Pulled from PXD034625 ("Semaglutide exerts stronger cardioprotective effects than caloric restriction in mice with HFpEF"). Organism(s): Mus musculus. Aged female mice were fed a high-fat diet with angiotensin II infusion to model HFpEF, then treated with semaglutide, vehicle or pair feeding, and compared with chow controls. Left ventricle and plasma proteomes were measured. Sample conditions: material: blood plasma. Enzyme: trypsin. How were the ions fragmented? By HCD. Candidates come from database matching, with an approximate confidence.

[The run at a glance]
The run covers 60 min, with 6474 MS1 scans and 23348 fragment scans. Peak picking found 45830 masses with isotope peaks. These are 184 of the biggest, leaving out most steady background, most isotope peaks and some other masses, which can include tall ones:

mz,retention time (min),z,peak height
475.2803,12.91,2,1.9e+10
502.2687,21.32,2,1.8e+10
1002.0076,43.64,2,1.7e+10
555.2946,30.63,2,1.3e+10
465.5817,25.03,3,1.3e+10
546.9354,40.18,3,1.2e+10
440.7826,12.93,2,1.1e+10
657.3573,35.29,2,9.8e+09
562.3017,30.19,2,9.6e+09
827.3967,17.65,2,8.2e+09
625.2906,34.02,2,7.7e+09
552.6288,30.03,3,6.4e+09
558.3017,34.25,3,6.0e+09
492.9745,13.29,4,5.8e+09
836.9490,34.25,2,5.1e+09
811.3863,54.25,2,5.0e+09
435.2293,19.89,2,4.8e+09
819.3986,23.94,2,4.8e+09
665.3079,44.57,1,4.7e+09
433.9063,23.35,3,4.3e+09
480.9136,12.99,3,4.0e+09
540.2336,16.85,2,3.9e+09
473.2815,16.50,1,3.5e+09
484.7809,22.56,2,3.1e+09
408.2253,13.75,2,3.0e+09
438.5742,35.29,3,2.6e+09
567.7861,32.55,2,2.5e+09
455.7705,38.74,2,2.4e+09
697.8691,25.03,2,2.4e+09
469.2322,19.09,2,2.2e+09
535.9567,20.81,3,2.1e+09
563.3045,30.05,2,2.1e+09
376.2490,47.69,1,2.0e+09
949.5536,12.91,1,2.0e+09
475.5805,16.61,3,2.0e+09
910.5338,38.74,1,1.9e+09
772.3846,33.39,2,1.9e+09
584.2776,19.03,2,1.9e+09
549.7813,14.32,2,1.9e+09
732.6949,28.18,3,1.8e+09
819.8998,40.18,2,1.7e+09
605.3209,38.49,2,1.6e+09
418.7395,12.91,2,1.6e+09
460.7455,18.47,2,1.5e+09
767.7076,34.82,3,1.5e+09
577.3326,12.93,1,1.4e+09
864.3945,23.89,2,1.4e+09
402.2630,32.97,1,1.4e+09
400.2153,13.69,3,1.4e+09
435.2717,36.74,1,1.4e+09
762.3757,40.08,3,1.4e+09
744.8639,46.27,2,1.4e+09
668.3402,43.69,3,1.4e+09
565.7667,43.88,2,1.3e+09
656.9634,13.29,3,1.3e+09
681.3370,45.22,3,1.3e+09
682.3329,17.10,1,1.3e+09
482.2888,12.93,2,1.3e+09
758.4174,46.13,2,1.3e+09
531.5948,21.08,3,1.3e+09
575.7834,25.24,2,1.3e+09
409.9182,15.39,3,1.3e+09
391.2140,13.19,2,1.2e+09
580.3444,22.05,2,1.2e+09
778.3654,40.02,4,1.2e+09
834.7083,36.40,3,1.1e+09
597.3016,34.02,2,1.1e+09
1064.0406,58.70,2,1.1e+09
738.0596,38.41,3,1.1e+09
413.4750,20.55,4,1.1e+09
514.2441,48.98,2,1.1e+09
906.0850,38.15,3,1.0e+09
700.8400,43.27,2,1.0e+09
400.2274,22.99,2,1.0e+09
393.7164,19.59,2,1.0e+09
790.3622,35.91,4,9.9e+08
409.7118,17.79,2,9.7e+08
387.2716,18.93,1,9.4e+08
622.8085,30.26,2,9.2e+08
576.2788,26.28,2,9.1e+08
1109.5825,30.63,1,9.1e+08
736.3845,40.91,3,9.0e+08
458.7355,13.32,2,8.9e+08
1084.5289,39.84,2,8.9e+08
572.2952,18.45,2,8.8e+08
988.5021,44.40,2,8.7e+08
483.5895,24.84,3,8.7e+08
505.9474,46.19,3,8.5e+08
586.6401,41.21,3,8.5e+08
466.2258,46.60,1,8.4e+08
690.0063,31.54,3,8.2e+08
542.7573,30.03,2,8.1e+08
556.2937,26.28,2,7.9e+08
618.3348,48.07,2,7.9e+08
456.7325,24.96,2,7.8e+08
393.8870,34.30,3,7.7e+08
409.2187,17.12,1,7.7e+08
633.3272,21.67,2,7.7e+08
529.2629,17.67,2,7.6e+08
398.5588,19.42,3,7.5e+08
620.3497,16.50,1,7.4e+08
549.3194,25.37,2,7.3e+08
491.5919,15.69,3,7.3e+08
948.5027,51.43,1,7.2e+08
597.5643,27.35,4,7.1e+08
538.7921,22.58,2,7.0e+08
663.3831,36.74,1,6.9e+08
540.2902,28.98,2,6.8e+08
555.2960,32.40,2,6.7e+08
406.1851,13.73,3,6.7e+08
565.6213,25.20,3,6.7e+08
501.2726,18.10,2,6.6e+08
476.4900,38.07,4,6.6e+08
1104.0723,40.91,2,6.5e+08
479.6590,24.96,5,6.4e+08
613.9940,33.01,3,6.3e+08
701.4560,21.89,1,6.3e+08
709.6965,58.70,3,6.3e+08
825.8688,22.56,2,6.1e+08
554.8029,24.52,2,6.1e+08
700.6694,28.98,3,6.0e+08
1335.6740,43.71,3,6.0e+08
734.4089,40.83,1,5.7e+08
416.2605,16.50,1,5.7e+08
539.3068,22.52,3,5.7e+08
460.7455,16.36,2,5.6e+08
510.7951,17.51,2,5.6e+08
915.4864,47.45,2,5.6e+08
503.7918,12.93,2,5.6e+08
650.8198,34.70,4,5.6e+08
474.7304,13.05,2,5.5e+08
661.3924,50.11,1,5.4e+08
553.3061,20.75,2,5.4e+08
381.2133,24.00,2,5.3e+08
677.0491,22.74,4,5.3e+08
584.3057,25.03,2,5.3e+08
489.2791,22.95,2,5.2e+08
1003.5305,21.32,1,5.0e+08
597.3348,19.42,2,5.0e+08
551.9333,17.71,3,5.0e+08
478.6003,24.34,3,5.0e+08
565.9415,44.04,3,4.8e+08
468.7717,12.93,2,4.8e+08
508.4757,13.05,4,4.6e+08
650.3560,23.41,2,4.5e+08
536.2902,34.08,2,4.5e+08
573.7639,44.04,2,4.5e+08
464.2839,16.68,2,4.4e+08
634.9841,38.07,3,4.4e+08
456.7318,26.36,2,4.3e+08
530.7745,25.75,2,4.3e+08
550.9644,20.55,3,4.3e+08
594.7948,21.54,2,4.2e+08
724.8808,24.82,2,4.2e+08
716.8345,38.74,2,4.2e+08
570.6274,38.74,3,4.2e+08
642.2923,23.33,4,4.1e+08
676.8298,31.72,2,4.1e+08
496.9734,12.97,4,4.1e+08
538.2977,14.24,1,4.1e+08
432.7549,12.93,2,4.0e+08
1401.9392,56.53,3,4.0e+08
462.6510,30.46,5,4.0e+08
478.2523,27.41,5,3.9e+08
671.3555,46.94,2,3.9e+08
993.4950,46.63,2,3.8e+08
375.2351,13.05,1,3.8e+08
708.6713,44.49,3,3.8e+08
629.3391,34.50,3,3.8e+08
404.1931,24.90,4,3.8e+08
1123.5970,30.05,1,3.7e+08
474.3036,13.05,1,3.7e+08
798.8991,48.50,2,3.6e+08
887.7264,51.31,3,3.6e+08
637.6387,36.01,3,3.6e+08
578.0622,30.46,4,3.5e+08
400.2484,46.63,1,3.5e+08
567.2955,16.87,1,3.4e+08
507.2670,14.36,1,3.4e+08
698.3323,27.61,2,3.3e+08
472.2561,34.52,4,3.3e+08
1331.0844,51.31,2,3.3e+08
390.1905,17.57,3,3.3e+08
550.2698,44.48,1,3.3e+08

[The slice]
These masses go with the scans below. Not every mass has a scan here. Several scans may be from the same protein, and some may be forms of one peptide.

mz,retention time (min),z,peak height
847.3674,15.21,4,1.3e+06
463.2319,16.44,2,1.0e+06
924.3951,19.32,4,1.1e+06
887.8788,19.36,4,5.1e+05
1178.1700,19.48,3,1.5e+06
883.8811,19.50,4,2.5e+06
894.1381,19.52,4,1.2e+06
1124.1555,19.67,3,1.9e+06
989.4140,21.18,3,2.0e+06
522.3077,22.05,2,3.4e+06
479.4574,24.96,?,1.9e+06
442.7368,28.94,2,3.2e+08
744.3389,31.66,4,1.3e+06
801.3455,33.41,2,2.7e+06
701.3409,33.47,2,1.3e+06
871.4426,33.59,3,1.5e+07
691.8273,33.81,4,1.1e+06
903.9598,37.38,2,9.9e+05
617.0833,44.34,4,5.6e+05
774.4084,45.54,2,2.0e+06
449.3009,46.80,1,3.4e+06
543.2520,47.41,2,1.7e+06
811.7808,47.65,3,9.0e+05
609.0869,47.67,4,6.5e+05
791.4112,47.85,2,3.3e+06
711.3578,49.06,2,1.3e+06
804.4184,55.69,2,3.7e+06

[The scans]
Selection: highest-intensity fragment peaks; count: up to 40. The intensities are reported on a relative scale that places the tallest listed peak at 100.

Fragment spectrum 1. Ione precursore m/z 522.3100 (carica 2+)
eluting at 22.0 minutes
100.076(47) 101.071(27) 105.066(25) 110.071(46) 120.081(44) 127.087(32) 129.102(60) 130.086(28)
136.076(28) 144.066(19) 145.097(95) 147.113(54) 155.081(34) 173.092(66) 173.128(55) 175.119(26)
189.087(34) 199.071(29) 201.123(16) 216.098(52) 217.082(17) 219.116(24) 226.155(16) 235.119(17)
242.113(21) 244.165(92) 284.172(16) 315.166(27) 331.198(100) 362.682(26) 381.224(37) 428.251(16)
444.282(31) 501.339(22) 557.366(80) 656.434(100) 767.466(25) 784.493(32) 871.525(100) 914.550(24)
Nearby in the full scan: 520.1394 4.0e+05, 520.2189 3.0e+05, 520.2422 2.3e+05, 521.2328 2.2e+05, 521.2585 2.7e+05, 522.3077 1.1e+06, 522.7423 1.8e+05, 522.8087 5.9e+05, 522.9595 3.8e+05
Peptide: ATSQVLLSPK
Chance of being right: 99%
Protein: Immunoglobulin heavy constant mu (Ighm, P01872)
Peak annotations: 147.11 -> y1+ +K, 244.17 -> y2+ +P, 331.20 -> y3+ +S, 444.28 -> y4+ +L, 557.37 -> y5+ +L, 656.43 -> y6+ +V, 784.49 -> y7+ +Q, 871.53 -> y8+ +S, 173.09 -> b2+ +AT, 129.10 -> y1-H2O+, 130.09 -> y1-NH3+, 226.16 -> y2-H2O+, 767.47 -> y7-NH3+, 155.08 -> b2-H2O+, 242.11 -> b3-H2O+, 145.10 -> a2+, 173.13 -> LS-CO internal, 189.09 -> TS internal, 201.12 -> LS internal, 216.10 -> SQ internal, 315.17 -> SQV internal, 428.25 -> SQVL internal, 101.07 -> immonium Q

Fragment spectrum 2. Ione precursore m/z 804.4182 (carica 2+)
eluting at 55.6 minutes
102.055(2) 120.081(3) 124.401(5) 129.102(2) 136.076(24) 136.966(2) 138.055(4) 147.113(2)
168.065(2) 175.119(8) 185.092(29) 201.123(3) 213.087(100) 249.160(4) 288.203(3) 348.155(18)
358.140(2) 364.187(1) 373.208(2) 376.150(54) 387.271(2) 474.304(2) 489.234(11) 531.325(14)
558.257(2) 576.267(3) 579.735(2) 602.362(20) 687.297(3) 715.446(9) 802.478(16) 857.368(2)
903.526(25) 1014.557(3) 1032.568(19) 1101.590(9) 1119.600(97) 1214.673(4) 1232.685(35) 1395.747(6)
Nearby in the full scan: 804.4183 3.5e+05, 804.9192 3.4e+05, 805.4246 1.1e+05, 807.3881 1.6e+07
Peptide: (+26)-DAYISETSIAGSVLR
Chance of being right: 85%
Protein: Coagulation factor XIII B chain (F13b, Q07968)
Peak annotations: 175.12 -> y1+ +R, 288.20 -> y2+ +L, 387.27 -> y3+ +V, 474.30 -> y4+ +S, 531.33 -> y5+ +G, 602.36 -> y6+ +A, 715.45 -> y7+ +I, 802.48 -> y8+ +S, 903.53 -> y9+ +T, 1032.57 -> y10+ +E, 1119.60 -> y11+ +S, 1232.69 -> y12+ +I, 1395.75 -> y13+ +Y, 213.09 -> b2+ +(+26)-DA, 376.15 -> b3+ +Y, 489.23 -> b4+ +I, 576.27 -> b5+ +S, 1014.56 -> y10-H2O+, 1101.59 -> y11-H2O+, 1214.67 -> y12-H2O+, 358.14 -> b3-H2O+, 558.26 -> b5-H2O+, 687.30 -> b6-H2O+, 185.09 -> a2+, 348.16 -> a3+, 201.12 -> IS internal, 364.19 -> YIS internal, 373.21 -> TSIA internal, 102.06 -> immonium E, 136.08 -> immonium Y

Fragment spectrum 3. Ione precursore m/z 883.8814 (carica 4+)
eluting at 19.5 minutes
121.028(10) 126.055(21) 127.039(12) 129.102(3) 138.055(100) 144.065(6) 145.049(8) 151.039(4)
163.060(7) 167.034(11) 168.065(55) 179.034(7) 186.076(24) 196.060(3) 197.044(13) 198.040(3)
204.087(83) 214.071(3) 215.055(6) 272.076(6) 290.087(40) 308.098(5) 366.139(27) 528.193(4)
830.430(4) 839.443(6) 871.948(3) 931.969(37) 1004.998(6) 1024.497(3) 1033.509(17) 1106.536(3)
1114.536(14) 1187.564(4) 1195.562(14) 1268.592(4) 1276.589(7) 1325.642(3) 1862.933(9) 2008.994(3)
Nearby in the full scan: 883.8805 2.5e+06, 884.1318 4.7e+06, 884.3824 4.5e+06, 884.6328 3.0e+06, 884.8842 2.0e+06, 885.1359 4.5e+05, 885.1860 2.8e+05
Peptide: unassigned

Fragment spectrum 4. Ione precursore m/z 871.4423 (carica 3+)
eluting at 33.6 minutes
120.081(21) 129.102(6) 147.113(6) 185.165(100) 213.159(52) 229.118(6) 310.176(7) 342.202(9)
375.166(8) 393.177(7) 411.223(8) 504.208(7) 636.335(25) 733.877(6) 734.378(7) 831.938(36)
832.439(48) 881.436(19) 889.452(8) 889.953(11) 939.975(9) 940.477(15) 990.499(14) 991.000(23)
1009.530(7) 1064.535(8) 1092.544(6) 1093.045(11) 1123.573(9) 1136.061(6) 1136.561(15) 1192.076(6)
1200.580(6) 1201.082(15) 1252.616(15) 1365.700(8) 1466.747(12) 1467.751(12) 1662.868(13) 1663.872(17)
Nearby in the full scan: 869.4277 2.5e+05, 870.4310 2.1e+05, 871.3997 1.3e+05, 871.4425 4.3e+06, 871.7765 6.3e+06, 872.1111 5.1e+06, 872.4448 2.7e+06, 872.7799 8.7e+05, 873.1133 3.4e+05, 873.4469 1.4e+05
Peptide: LVESGFTTDPVTIENKGSTPQTYK
Chance of being right: 99%
Protein: Immunoglobulin heavy constant mu (Ighm, P01872)
Peak annotations: 147.11 -> y1+ +K, 310.18 -> y2+ +Y, 411.22 -> y3+ +T, 636.34 -> y5+ +PQ, 881.44 -> y8+ +GST, 1009.53 -> y9+ +K, 1123.57 -> y10+ +N, 1252.62 -> y11+ +E, 1365.70 -> y12+ +I, 1466.75 -> y13+ +T, 733.88 -> y13++, 1662.87 -> y15+ +PV, 831.94 -> y15++, 889.45 -> y16++ +D, 939.98 -> y17++ +T, 990.50 -> y18++ +T, 1092.54 -> y20++ +GF, 1136.06 -> y21++ +S, 1200.58 -> y22++ +E, 213.16 -> b2+ +LV, 342.20 -> b3+ +E, 734.38 -> b7+, 129.10 -> y1-H2O+, 1192.08 -> y22-NH3++, 1093.05 -> b21-NH3++, 185.17 -> a2+, 229.12 -> VE internal, 375.17 -> QTY-H2O internal, 393.18 -> QTY internal, 120.08 -> immonium F, 832.44 -> y15++ isotope, 889.95 -> y16++ isotope, 940.48 -> y17++ isotope, 991.00 -> y18++ isotope, 1136.56 -> y21++ isotope, 1201.08 -> y22++ isotope, 1467.75 -> y13+ isotope, 1663.87 -> y15+ isotope

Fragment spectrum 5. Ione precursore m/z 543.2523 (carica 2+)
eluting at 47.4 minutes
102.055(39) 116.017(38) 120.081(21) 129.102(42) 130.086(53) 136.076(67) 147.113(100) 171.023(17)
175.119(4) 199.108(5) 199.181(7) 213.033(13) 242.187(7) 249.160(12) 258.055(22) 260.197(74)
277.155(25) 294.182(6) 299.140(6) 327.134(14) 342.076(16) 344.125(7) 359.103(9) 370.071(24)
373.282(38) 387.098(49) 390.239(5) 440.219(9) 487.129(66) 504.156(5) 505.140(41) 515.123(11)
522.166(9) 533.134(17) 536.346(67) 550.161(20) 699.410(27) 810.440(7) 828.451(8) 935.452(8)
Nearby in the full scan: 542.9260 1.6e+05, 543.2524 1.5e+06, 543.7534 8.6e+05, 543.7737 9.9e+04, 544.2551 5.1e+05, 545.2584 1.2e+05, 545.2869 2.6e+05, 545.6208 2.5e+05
Peptide: C(cam)N(-nh3)EYYLLK
Chance of being right: 90%
Protein: Coagulation factor XIII B chain (F13b, Q07968)
Peak annotations: 147.11 -> y1+ +K, 260.20 -> y2+ +L, 373.28 -> y3+ +L, 536.35 -> y4+ +Y, 699.41 -> y5+ +Y, 828.45 -> y6+ +E, 258.06 -> b2+ +C(cam)N(-nh3), 387.10 -> b3+ +E, 550.16 -> b4+ +Y, 129.10 -> y1-H2O+, 130.09 -> y1-NH3+, 242.19 -> y2-H2O+, 810.44 -> y6-H2O+, 370.07 -> b3-NH3+, 533.13 -> b4-NH3+, 359.10 -> a3+, 522.17 -> a4+, 249.16 -> YL-CO internal, 277.16 -> YL internal, 299.14 -> YY-CO internal, 327.13 -> YY internal, 390.24 -> YLL internal, 440.22 -> YYL internal, 102.06 -> immonium E, 136.08 -> immonium Y

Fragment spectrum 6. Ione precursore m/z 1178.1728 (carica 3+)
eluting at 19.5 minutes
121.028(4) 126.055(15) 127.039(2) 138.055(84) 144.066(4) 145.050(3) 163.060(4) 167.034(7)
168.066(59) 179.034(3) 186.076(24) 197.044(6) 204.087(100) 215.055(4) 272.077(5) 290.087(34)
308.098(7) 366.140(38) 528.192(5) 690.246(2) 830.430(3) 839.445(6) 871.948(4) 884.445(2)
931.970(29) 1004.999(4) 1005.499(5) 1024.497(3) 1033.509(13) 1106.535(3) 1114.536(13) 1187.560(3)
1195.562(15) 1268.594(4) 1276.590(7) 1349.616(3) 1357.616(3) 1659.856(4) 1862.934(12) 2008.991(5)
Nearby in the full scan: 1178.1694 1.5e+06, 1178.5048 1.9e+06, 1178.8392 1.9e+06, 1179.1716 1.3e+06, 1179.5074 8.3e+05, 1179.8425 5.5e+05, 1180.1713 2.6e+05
Peptide: no peptide assigned

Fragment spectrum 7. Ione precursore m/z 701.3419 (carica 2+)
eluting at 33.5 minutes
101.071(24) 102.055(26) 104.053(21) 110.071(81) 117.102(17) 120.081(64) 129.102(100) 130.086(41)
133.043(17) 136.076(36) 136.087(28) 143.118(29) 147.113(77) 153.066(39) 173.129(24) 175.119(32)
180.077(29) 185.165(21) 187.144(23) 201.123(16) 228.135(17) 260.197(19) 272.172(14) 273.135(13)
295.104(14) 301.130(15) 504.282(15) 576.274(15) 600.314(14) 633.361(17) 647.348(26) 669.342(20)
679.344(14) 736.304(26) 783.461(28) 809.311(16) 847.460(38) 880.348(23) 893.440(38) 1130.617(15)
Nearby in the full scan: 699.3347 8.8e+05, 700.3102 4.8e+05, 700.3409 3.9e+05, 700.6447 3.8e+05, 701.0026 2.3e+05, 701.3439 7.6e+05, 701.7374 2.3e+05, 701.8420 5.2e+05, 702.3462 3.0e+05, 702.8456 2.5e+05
Peptide: no peptide assigned

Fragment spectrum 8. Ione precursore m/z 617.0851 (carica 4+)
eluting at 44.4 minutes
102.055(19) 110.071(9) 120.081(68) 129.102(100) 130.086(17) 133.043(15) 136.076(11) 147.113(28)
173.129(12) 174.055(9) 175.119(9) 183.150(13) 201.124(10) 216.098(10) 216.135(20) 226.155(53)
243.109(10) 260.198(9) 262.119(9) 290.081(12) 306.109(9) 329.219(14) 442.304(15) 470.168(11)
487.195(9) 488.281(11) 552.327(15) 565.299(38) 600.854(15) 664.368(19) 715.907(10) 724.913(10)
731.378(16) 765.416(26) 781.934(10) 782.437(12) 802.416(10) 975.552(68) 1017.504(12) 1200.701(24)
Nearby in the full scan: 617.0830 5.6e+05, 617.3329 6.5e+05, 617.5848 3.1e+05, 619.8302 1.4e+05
Peptide: SKLIC(cam)EATNFTPKPITVSW(diox)LK
Chance of being right: 90%
Protein: Immunoglobulin heavy constant mu (Ighm, P01872)
Peak annotations: 147.11 -> y1+ +K, 260.20 -> y2+ +L, 565.30 -> y4+ +SW(diox), 664.37 -> y5+ +V, 765.42 -> y6+ +T, 975.55 -> y8+ +PI, 488.28 -> y8++, 552.33 -> y9++ +K, 1200.70 -> y10+ +P, 600.85 -> y10++, 724.91 -> y12++ +FT, 781.93 -> y13++ +N, 216.14 -> b2+ +SK, 329.22 -> b3+ +L, 442.30 -> b4+ +I, 731.38 -> b6+ +C(cam)E, 802.42 -> b7+ +A, 1017.50 -> b9+ +TN, 129.10 -> y1-H2O+, 130.09 -> y1-NH3+, 715.91 -> y12-H2O++, 173.13 -> TV-CO internal, 201.12 -> TV internal, 216.10 -> TN internal, 226.16 -> PK internal, 262.12 -> NF internal, 290.08 -> C(cam)E internal, 306.11 -> SW(diox) internal, 102.06 -> immonium E, 120.08 -> immonium F, 133.04 -> immonium C(cam), 782.44 -> y13++ isotope

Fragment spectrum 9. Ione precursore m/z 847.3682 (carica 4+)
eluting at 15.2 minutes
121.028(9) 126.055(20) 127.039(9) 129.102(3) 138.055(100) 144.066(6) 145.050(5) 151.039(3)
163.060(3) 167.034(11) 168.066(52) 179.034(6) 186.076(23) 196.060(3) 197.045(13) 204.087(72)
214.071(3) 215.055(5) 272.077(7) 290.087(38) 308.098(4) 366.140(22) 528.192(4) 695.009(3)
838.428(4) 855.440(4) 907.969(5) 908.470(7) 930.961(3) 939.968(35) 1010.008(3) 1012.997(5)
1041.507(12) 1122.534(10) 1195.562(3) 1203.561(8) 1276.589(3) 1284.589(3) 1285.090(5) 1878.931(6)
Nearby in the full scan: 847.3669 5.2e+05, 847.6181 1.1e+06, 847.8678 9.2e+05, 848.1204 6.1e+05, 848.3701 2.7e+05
Peptide: unidentified

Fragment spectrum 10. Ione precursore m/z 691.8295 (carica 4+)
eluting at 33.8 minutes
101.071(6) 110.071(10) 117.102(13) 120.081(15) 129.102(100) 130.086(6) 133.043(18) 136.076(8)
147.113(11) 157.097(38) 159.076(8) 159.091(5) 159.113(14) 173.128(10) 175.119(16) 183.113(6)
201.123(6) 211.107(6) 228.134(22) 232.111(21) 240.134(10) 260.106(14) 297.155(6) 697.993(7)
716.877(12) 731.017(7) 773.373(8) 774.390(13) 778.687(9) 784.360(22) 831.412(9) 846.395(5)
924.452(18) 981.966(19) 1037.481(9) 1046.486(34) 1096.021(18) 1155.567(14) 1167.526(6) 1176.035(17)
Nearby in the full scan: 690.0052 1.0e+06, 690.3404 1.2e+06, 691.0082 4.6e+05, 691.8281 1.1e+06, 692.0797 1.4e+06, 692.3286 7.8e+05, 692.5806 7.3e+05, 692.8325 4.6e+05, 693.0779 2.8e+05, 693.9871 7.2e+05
Peptide: GVASVC(cam)VEDWNN(deam)RKEFVC(cam)TVTHR
Chance of being right: 95%
Protein: Immunoglobulin heavy constant mu (Ighm, P01872)
Peak annotations: 175.12 -> y1+ +R, 773.37 -> y6+, 716.88 -> y11++, 774.39 -> y12++ +N(deam), 831.41 -> y13++ +N, 924.45 -> y14++ +W, 981.97 -> y15++ +D, 1046.49 -> y16++ +E, 697.99 -> y16+++, 1096.02 -> y17++ +V, 731.02 -> y17+++, 1176.04 -> y18++ +C(cam), 784.36 -> y18+++, 846.40 -> y20+++ +SV, 157.10 -> b2+ +GV, 228.13 -> b3+ +A, 1037.48 -> y16-H2O++, 297.16 -> b4-H2O+, 1167.53 -> b20-H2O++, 129.10 -> a2+, 159.08 -> AS internal, 173.13 -> TV-CO internal, 183.11 -> TV-H2O internal, 201.12 -> TV internal, 232.11 -> VC(cam)-CO internal, 260.11 -> VC(cam) internal, 110.07 -> immonium H, 120.08 -> immonium F, 133.04 -> immonium C(cam), 159.09 -> immonium W

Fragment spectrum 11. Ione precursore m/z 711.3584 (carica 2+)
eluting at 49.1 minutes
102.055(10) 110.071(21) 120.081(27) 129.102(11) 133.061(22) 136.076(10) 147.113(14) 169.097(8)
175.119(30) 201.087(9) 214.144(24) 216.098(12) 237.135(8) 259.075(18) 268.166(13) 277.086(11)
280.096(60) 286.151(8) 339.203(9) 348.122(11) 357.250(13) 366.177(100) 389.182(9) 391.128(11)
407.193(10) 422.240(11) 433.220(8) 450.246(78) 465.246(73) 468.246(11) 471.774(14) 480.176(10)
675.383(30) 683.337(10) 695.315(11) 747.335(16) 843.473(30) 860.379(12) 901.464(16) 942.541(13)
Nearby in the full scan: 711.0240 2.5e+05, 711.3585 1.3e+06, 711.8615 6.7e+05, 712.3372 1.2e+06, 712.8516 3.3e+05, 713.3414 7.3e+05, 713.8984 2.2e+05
Peptide: DLHVPIPAVAEM(ox)N
Chance of being right: 99%
Protein: Immunoglobulin heavy constant mu (Ighm, P01872)
Peak annotations: 133.06 -> y1+ +N, 280.10 -> y2+ +M(ox), 480.18 -> y4+ +AE, 747.34 -> y7+ +PAV, 366.18 -> b3+ +DLH, 465.25 -> b4+ +V, 675.38 -> b6+ +PI, 843.47 -> b8+ +PA, 422.24 -> b8++, 942.54 -> b9+ +V, 471.77 -> b9++, 216.10 -> y2-CH4SO+, 391.13 -> y3-H2O+, 683.34 -> y7-CH4SO+, 169.10 -> PA internal, 201.09 -> AE internal, 237.14 -> HV internal, 259.08 -> EM(ox)-H2O internal, 268.17 -> PAV internal, 277.09 -> EM(ox) internal, 339.20 -> PAVA internal, 348.12 -> AEM(ox) internal, 468.25 -> PAVAE internal, 102.06 -> immonium E, 110.07 -> immonium H

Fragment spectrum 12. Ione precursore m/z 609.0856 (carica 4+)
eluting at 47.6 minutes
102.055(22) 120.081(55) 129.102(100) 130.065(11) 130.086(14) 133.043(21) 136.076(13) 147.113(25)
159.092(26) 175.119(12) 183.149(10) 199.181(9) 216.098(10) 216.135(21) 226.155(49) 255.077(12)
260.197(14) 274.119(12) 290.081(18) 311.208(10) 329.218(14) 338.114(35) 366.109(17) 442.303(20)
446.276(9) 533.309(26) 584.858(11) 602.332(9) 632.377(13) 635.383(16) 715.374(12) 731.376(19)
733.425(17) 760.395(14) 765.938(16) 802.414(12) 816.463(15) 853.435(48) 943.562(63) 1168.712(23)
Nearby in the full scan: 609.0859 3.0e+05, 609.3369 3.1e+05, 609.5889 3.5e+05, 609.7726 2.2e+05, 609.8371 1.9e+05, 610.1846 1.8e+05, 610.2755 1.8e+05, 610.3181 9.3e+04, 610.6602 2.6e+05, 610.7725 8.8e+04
Against scan 8, the neutral mass is about 32.00 Da lighter. Shared peaks include scan 8's b2+, b3+, b4+, b6+, b7+, y1+ and y2+. Moved by the same mass: scan 8's y4+ to 533.31, y5+ to 632.38, y6+ to 733.43, y8+ to 943.56, y10+ to 1168.71.
Peptide: SKLIC(cam)EATNFTPKPITVSWLK
Chance of being right: 99%
Protein: Immunoglobulin heavy constant mu (Ighm, P01872)
Peak annotations: 147.11 -> y1+ +K, 260.20 -> y2+ +L, 446.28 -> y3+ +W, 533.31 -> y4+ +S, 632.38 -> y5+ +V, 733.43 -> y6+ +T, 943.56 -> y8+ +PI, 1168.71 -> y10+ +PK, 584.86 -> y10++, 635.38 -> y11++ +T, 765.94 -> y13++ +NF, 816.46 -> y14++ +T, 216.14 -> b2+ +SK, 329.22 -> b3+ +L, 442.30 -> b4+ +I, 602.33 -> b5+ +C(cam), 731.38 -> b6+ +E, 802.41 -> b7+ +A, 129.10 -> y1-H2O+, 130.09 -> y1-NH3+, 311.21 -> b3-H2O+, 216.10 -> TN internal, 226.16 -> PK internal, 274.12 -> SW internal, 290.08 -> C(cam)E internal, 102.06 -> immonium E, 120.08 -> immonium F, 133.04 -> immonium C(cam), 159.09 -> immonium W

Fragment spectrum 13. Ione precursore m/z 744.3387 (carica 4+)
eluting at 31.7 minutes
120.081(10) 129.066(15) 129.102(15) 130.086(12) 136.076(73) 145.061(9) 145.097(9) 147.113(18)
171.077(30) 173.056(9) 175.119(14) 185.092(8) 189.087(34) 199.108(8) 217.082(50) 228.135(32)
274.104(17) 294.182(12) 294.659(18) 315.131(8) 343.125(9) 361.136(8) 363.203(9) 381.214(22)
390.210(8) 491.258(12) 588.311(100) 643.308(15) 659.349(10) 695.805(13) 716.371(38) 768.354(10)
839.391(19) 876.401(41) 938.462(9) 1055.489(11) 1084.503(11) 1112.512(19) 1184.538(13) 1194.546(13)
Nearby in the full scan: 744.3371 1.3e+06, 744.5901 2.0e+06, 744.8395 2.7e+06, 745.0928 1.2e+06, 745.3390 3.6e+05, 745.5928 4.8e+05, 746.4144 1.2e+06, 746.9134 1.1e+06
Peptide: no peptide assigned

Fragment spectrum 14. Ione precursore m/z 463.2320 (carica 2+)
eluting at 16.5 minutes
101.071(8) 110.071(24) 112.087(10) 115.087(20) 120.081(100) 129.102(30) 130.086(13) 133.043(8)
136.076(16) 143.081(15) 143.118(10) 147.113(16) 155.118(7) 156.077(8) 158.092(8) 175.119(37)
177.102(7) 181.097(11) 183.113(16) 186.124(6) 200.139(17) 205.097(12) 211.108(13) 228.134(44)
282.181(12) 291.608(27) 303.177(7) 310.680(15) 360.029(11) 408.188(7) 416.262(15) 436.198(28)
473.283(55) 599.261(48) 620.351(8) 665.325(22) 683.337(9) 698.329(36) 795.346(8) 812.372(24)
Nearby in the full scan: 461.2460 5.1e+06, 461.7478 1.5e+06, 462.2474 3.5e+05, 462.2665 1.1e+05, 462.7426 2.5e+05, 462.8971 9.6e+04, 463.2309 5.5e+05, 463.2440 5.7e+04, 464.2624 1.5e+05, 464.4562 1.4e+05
Peptide: LNVYTC(cam)R
Chance of being right: 99%
Protein: Immunoglobulin heavy constant mu (Ighm, P01872)
Peak annotations: 175.12 -> y1+ +R, 436.20 -> y3+ +TC(cam), 599.26 -> y4+ +Y, 698.33 -> y5+ +V, 812.37 -> y6+ +N, 228.13 -> b2+ +LN, 158.09 -> y1-NH3+, 795.35 -> y6-NH3+, 211.11 -> b2-NH3+, 200.14 -> a2+, 112.09 -> immonium R-NH3, 133.04 -> immonium C(cam), 136.08 -> immonium Y

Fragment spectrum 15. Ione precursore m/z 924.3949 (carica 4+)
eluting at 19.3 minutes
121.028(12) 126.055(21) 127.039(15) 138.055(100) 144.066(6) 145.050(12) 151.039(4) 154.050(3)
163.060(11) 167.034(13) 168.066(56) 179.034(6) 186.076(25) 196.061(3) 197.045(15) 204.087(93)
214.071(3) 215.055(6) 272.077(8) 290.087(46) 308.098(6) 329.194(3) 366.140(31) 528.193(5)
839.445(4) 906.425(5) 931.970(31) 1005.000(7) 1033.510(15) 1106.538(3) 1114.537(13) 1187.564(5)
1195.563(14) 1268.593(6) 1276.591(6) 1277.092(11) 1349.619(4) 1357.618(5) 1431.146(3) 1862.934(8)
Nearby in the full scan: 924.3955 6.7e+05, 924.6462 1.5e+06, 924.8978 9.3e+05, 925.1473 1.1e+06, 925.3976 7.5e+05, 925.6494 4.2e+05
Peptide: unknown

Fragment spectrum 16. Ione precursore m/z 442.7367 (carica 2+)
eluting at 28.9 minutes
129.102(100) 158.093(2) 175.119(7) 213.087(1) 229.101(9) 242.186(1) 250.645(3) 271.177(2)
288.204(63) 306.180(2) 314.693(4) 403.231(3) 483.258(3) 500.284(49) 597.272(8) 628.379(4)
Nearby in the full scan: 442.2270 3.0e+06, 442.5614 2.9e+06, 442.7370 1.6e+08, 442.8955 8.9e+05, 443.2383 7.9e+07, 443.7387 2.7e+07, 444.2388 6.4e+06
Peptide: C(pyrocam)LKPDLR
Chance of being right: 75%
Protein: Coagulation factor XIII B chain (F13b, Q07968), if the peptide is right
Peak annotations: 175.12 -> y1+ +R, 288.20 -> y2+ +L, 403.23 -> y3+ +D, 500.28 -> y4+ +P, 250.65 -> y4++, 628.38 -> y5+ +K, 314.69 -> y5++, 597.27 -> b5+, 158.09 -> y1-NH3+, 271.18 -> y2-NH3+, 483.26 -> y4-NH3+, 306.18 -> y5-NH3++, 229.10 -> a2+, 213.09 -> PD internal, 242.19 -> LK internal

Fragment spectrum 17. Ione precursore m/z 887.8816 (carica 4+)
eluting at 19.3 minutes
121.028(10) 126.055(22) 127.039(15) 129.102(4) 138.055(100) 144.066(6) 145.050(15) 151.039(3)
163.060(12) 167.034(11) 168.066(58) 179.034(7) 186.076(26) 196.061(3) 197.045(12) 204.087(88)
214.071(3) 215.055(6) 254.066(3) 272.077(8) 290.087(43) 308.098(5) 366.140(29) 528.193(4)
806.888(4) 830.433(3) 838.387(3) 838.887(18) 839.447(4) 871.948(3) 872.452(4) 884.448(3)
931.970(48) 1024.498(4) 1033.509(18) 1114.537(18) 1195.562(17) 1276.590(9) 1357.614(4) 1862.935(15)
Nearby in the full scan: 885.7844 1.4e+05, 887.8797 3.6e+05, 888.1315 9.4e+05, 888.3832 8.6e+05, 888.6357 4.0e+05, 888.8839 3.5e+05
Peptide: no peptide assigned

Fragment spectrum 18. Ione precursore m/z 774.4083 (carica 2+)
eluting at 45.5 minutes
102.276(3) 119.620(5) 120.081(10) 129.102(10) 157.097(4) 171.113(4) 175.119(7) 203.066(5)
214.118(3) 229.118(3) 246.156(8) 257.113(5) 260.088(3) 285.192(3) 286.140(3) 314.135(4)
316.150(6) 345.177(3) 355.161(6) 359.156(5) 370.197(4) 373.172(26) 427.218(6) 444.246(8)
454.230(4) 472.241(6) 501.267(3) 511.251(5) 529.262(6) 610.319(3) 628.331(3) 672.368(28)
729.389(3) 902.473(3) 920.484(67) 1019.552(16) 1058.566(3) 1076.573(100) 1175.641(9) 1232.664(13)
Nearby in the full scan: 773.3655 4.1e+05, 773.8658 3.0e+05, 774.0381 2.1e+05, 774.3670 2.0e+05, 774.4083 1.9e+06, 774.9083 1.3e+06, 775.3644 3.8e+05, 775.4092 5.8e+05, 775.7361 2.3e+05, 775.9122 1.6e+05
Peptide: SDLGVGVFTPTVEAR
Chance of being right: 99%
Protein: Receptor-type tyrosine-protein phosphatase F (Ptprf, A2A8L5)
Peak annotations: 175.12 -> y1+ +R, 246.16 -> y2+ +A, 672.37 -> y6+, 920.48 -> y8+ +FT, 1019.55 -> y9+ +V, 1076.57 -> y10+ +G, 1175.64 -> y11+ +V, 1232.66 -> y12+ +G, 203.07 -> b2+ +SD, 316.15 -> b3+ +L, 373.17 -> b4+ +G, 472.24 -> b5+ +V, 529.26 -> b6+ +G, 628.33 -> b7+ +V, 902.47 -> y8-H2O+, 1058.57 -> y10-H2O+, 355.16 -> b4-H2O+, 454.23 -> b5-H2O+, 511.25 -> b6-H2O+, 610.32 -> b7-H2O+, 345.18 -> a4+, 444.25 -> a5+, 501.27 -> a6+, 129.10 -> GV-CO internal, 157.10 -> GV internal, 171.11 -> LG internal, 214.12 -> GVG internal, 229.12 -> DL internal, 286.14 -> DLG internal, 427.22 -> PTVE internal, 120.08 -> immonium F

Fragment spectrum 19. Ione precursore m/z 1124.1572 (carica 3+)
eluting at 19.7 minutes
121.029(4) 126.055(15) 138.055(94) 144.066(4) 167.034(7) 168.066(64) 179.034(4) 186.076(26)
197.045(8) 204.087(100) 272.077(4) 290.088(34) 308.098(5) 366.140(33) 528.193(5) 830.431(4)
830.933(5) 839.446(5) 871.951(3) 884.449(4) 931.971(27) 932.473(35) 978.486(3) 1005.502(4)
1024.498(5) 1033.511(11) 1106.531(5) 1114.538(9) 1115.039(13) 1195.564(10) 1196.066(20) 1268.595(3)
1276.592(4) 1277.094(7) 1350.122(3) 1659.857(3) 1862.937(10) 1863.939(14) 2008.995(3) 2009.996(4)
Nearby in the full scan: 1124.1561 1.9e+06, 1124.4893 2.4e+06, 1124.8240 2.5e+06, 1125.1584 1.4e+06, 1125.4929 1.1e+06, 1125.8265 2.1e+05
Peptide: none found

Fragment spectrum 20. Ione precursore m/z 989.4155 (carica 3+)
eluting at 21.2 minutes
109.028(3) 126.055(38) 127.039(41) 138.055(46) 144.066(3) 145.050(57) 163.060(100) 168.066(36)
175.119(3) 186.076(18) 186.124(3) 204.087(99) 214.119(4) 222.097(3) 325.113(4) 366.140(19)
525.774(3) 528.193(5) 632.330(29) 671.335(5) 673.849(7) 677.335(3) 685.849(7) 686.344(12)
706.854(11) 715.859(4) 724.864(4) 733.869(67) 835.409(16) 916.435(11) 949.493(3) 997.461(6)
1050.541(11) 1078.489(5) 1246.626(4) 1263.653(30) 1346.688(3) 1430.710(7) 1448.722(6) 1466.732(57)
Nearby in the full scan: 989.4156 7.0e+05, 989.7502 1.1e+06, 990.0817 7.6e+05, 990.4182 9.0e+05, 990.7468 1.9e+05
Peptide: N(HexNAc2Hex8)VTIEC(cam)PFKR
Chance of being right: 90%
Protein: Polymeric immunoglobulin receptor (Pigr, O70570)
Peak annotations: 175.12 -> y1+ +R, 949.49 -> y7+, 1050.54 -> y8+ +T, 525.77 -> y8++, 214.12 -> b2+ +NV, 186.12 -> a2+, 138.06 -> HexNAc fragment, 144.07 -> HexNAc fragment, 168.07 -> HexNAc-2H2O, 186.08 -> HexNAc-H2O, 204.09 -> HexNAc, 366.14 -> HexHexNAc, 528.19 -> Hex2HexNAc, 632.33 -> Y0++, 733.87 -> Y1++, 835.41 -> Y2++, 916.44 -> Y3++, 997.46 -> Y4++, 1078.49 -> Y5++, 1263.65 -> Y0+, 1466.73 -> Y1+

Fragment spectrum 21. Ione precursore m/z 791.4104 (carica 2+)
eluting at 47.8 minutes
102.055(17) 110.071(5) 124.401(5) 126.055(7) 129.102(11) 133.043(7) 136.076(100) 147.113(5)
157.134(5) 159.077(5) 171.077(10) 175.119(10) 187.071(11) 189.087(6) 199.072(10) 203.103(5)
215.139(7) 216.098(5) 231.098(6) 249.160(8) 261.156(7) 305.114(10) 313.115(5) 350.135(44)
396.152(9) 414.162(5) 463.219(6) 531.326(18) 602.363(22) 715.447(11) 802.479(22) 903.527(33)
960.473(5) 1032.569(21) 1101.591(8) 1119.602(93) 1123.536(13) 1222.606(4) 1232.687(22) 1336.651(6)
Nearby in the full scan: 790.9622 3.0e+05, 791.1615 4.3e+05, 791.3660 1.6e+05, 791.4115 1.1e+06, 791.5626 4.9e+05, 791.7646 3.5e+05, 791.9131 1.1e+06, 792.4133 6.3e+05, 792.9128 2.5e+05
Relative to scan 2, this peptide measures about 26.02 Da lighter. The peaks in common include that scan's y5+, y6+, y7+, y8+, y9+, y10+, y11+ and y12+. Moved by the same mass: scan 2's b2+ to 187.07, b3+ to 350.14, b4+ to 463.22.
Peptide: DAYISETSIAGSVLR
Chance of being right: 99%
Protein: Coagulation factor XIII B chain (F13b, Q07968)
Peak annotations: 175.12 -> y1+ +R, 531.33 -> y5+, 602.36 -> y6+ +A, 715.45 -> y7+ +I, 802.48 -> y8+ +S, 903.53 -> y9+ +T, 1032.57 -> y10+ +E, 1119.60 -> y11+ +S, 1232.69 -> y12+ +I, 187.07 -> b2+ +DA, 350.14 -> b3+ +Y, 463.22 -> b4+ +I, 1101.59 -> y11-H2O+, 159.08 -> a2+, 171.08 -> TS-H2O internal, 189.09 -> TS internal, 203.10 -> ET-CO internal, 216.10 -> AGS internal, 231.10 -> ET internal, 102.06 -> immonium E, 136.08 -> immonium Y
Further peaks fit a co-eluting peptide: ESNTELAEDC(cam)EIKHLGQSLDC(cam)NANVYMRPWENK (5+), giving 147.11 -> y1+, 261.16 -> y2+, 960.47 -> y7+, 1123.54 -> y8+, 1222.61 -> y9+, 1336.65 -> y10+

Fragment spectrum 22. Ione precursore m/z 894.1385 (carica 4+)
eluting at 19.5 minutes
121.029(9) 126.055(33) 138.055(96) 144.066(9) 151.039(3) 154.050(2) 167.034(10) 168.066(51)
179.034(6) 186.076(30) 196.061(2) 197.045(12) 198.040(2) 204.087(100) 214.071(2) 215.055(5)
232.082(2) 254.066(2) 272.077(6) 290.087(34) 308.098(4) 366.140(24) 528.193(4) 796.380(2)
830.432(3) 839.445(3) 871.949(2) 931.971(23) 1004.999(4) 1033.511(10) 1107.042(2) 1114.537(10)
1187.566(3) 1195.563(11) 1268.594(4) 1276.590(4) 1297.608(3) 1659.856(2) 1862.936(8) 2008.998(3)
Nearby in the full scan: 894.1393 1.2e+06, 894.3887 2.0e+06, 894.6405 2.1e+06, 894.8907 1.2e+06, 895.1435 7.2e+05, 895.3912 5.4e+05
Peptide: unknown

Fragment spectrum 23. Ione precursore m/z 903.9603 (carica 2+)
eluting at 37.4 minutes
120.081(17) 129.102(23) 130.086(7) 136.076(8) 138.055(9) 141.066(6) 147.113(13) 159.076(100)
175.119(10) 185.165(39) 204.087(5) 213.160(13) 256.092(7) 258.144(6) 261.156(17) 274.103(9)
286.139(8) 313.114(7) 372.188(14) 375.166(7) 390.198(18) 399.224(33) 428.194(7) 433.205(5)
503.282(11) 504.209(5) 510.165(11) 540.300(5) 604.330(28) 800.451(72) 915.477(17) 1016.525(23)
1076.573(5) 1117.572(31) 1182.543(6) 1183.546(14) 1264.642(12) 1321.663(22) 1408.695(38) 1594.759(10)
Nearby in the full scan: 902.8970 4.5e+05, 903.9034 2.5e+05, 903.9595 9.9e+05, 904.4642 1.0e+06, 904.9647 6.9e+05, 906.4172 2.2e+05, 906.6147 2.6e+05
Peptide: LVE(cam)SGFTTDPVTIENK
Chance of being right: 90%
Protein: Immunoglobulin heavy constant mu (Ighm, P01872)
Peak annotations: 147.11 -> y1+ +K, 261.16 -> y2+ +N, 390.20 -> y3+ +E, 503.28 -> y4+ +I, 604.33 -> y5+ +T, 800.45 -> y7+ +PV, 915.48 -> y8+ +D, 1016.53 -> y9+ +T, 1117.57 -> y10+ +T, 1264.64 -> y11+ +F, 1321.66 -> y12+ +G, 1408.70 -> y13+ +S, 1594.76 -> y14+ +E(cam), 213.16 -> b2+ +LV, 399.22 -> b3+ +E(cam), 129.10 -> y1-H2O+, 130.09 -> y1-NH3+, 372.19 -> y3-H2O+, 185.17 -> a2+, 256.09 -> E(cam)S-H2O internal, 258.14 -> VE(cam)-CO internal, 274.10 -> E(cam)S internal, 286.14 -> VE(cam) internal, 540.30 -> PVTIE internal, 120.08 -> immonium F

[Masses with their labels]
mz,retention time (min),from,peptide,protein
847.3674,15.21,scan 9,unknown,-
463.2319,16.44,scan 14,LNVYTC(cam)R,Ighm
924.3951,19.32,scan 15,unknown,-
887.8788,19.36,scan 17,unknown,-
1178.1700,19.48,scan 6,unknown,-
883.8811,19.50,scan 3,unknown,-
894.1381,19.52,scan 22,unknown,-
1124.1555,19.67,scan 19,unknown,-
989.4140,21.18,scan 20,N(HexNAc2Hex8)VTIEC(cam)PFKR,Pigr
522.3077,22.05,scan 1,ATSQVLLSPK,Ighm
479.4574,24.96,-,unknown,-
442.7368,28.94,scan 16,C(pyrocam)LKPDLR (uncertain),"F13b, if the peptide is right"
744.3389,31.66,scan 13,unknown,-
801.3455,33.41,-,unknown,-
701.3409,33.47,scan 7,unknown,-
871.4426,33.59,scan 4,LVESGFTTDPVTIENKGSTPQTYK,Ighm
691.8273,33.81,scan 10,GVASVC(cam)VEDWNN(deam)RKEFVC(cam)TVTHR,Ighm
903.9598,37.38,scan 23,LVE(cam)SGFTTDPVTIENK,Ighm
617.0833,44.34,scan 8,SKLIC(cam)EATNFTPKPITVSW(diox)LK,Ighm
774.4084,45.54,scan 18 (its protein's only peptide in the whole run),SDLGVGVFTPTVEAR,Ptprf (rests on one peptide)
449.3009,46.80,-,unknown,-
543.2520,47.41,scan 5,C(cam)N(-nh3)EYYLLK,F13b
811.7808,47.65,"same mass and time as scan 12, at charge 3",SKLIC(cam)EATNFTPKPITVSWLK,Ighm
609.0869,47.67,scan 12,SKLIC(cam)EATNFTPKPITVSWLK,Ighm
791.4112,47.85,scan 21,DAYISETSIAGSVLR,F13b
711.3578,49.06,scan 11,DLHVPIPAVAEM(ox)N,Ighm
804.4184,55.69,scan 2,(+26)-DAYISETSIAGSVLR,F13b

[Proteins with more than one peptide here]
- Scans 1, 4, 8, 10, 11, 12, 14 and 23: 7 peptides of Immunoglobulin heavy constant mu (Ighm, P01872). These scans cover residues 67-76, 98-110, 131-151, 155-178, 193-199 and 287-309 of its 454 residues.
- Scans 2, 5 and 21: 2 peptides of Coagulation factor XIII B chain (F13b, Q07968). These scans cover residues 426-433 and 620-634 of its 669 residues. Scan 16 may belong here too.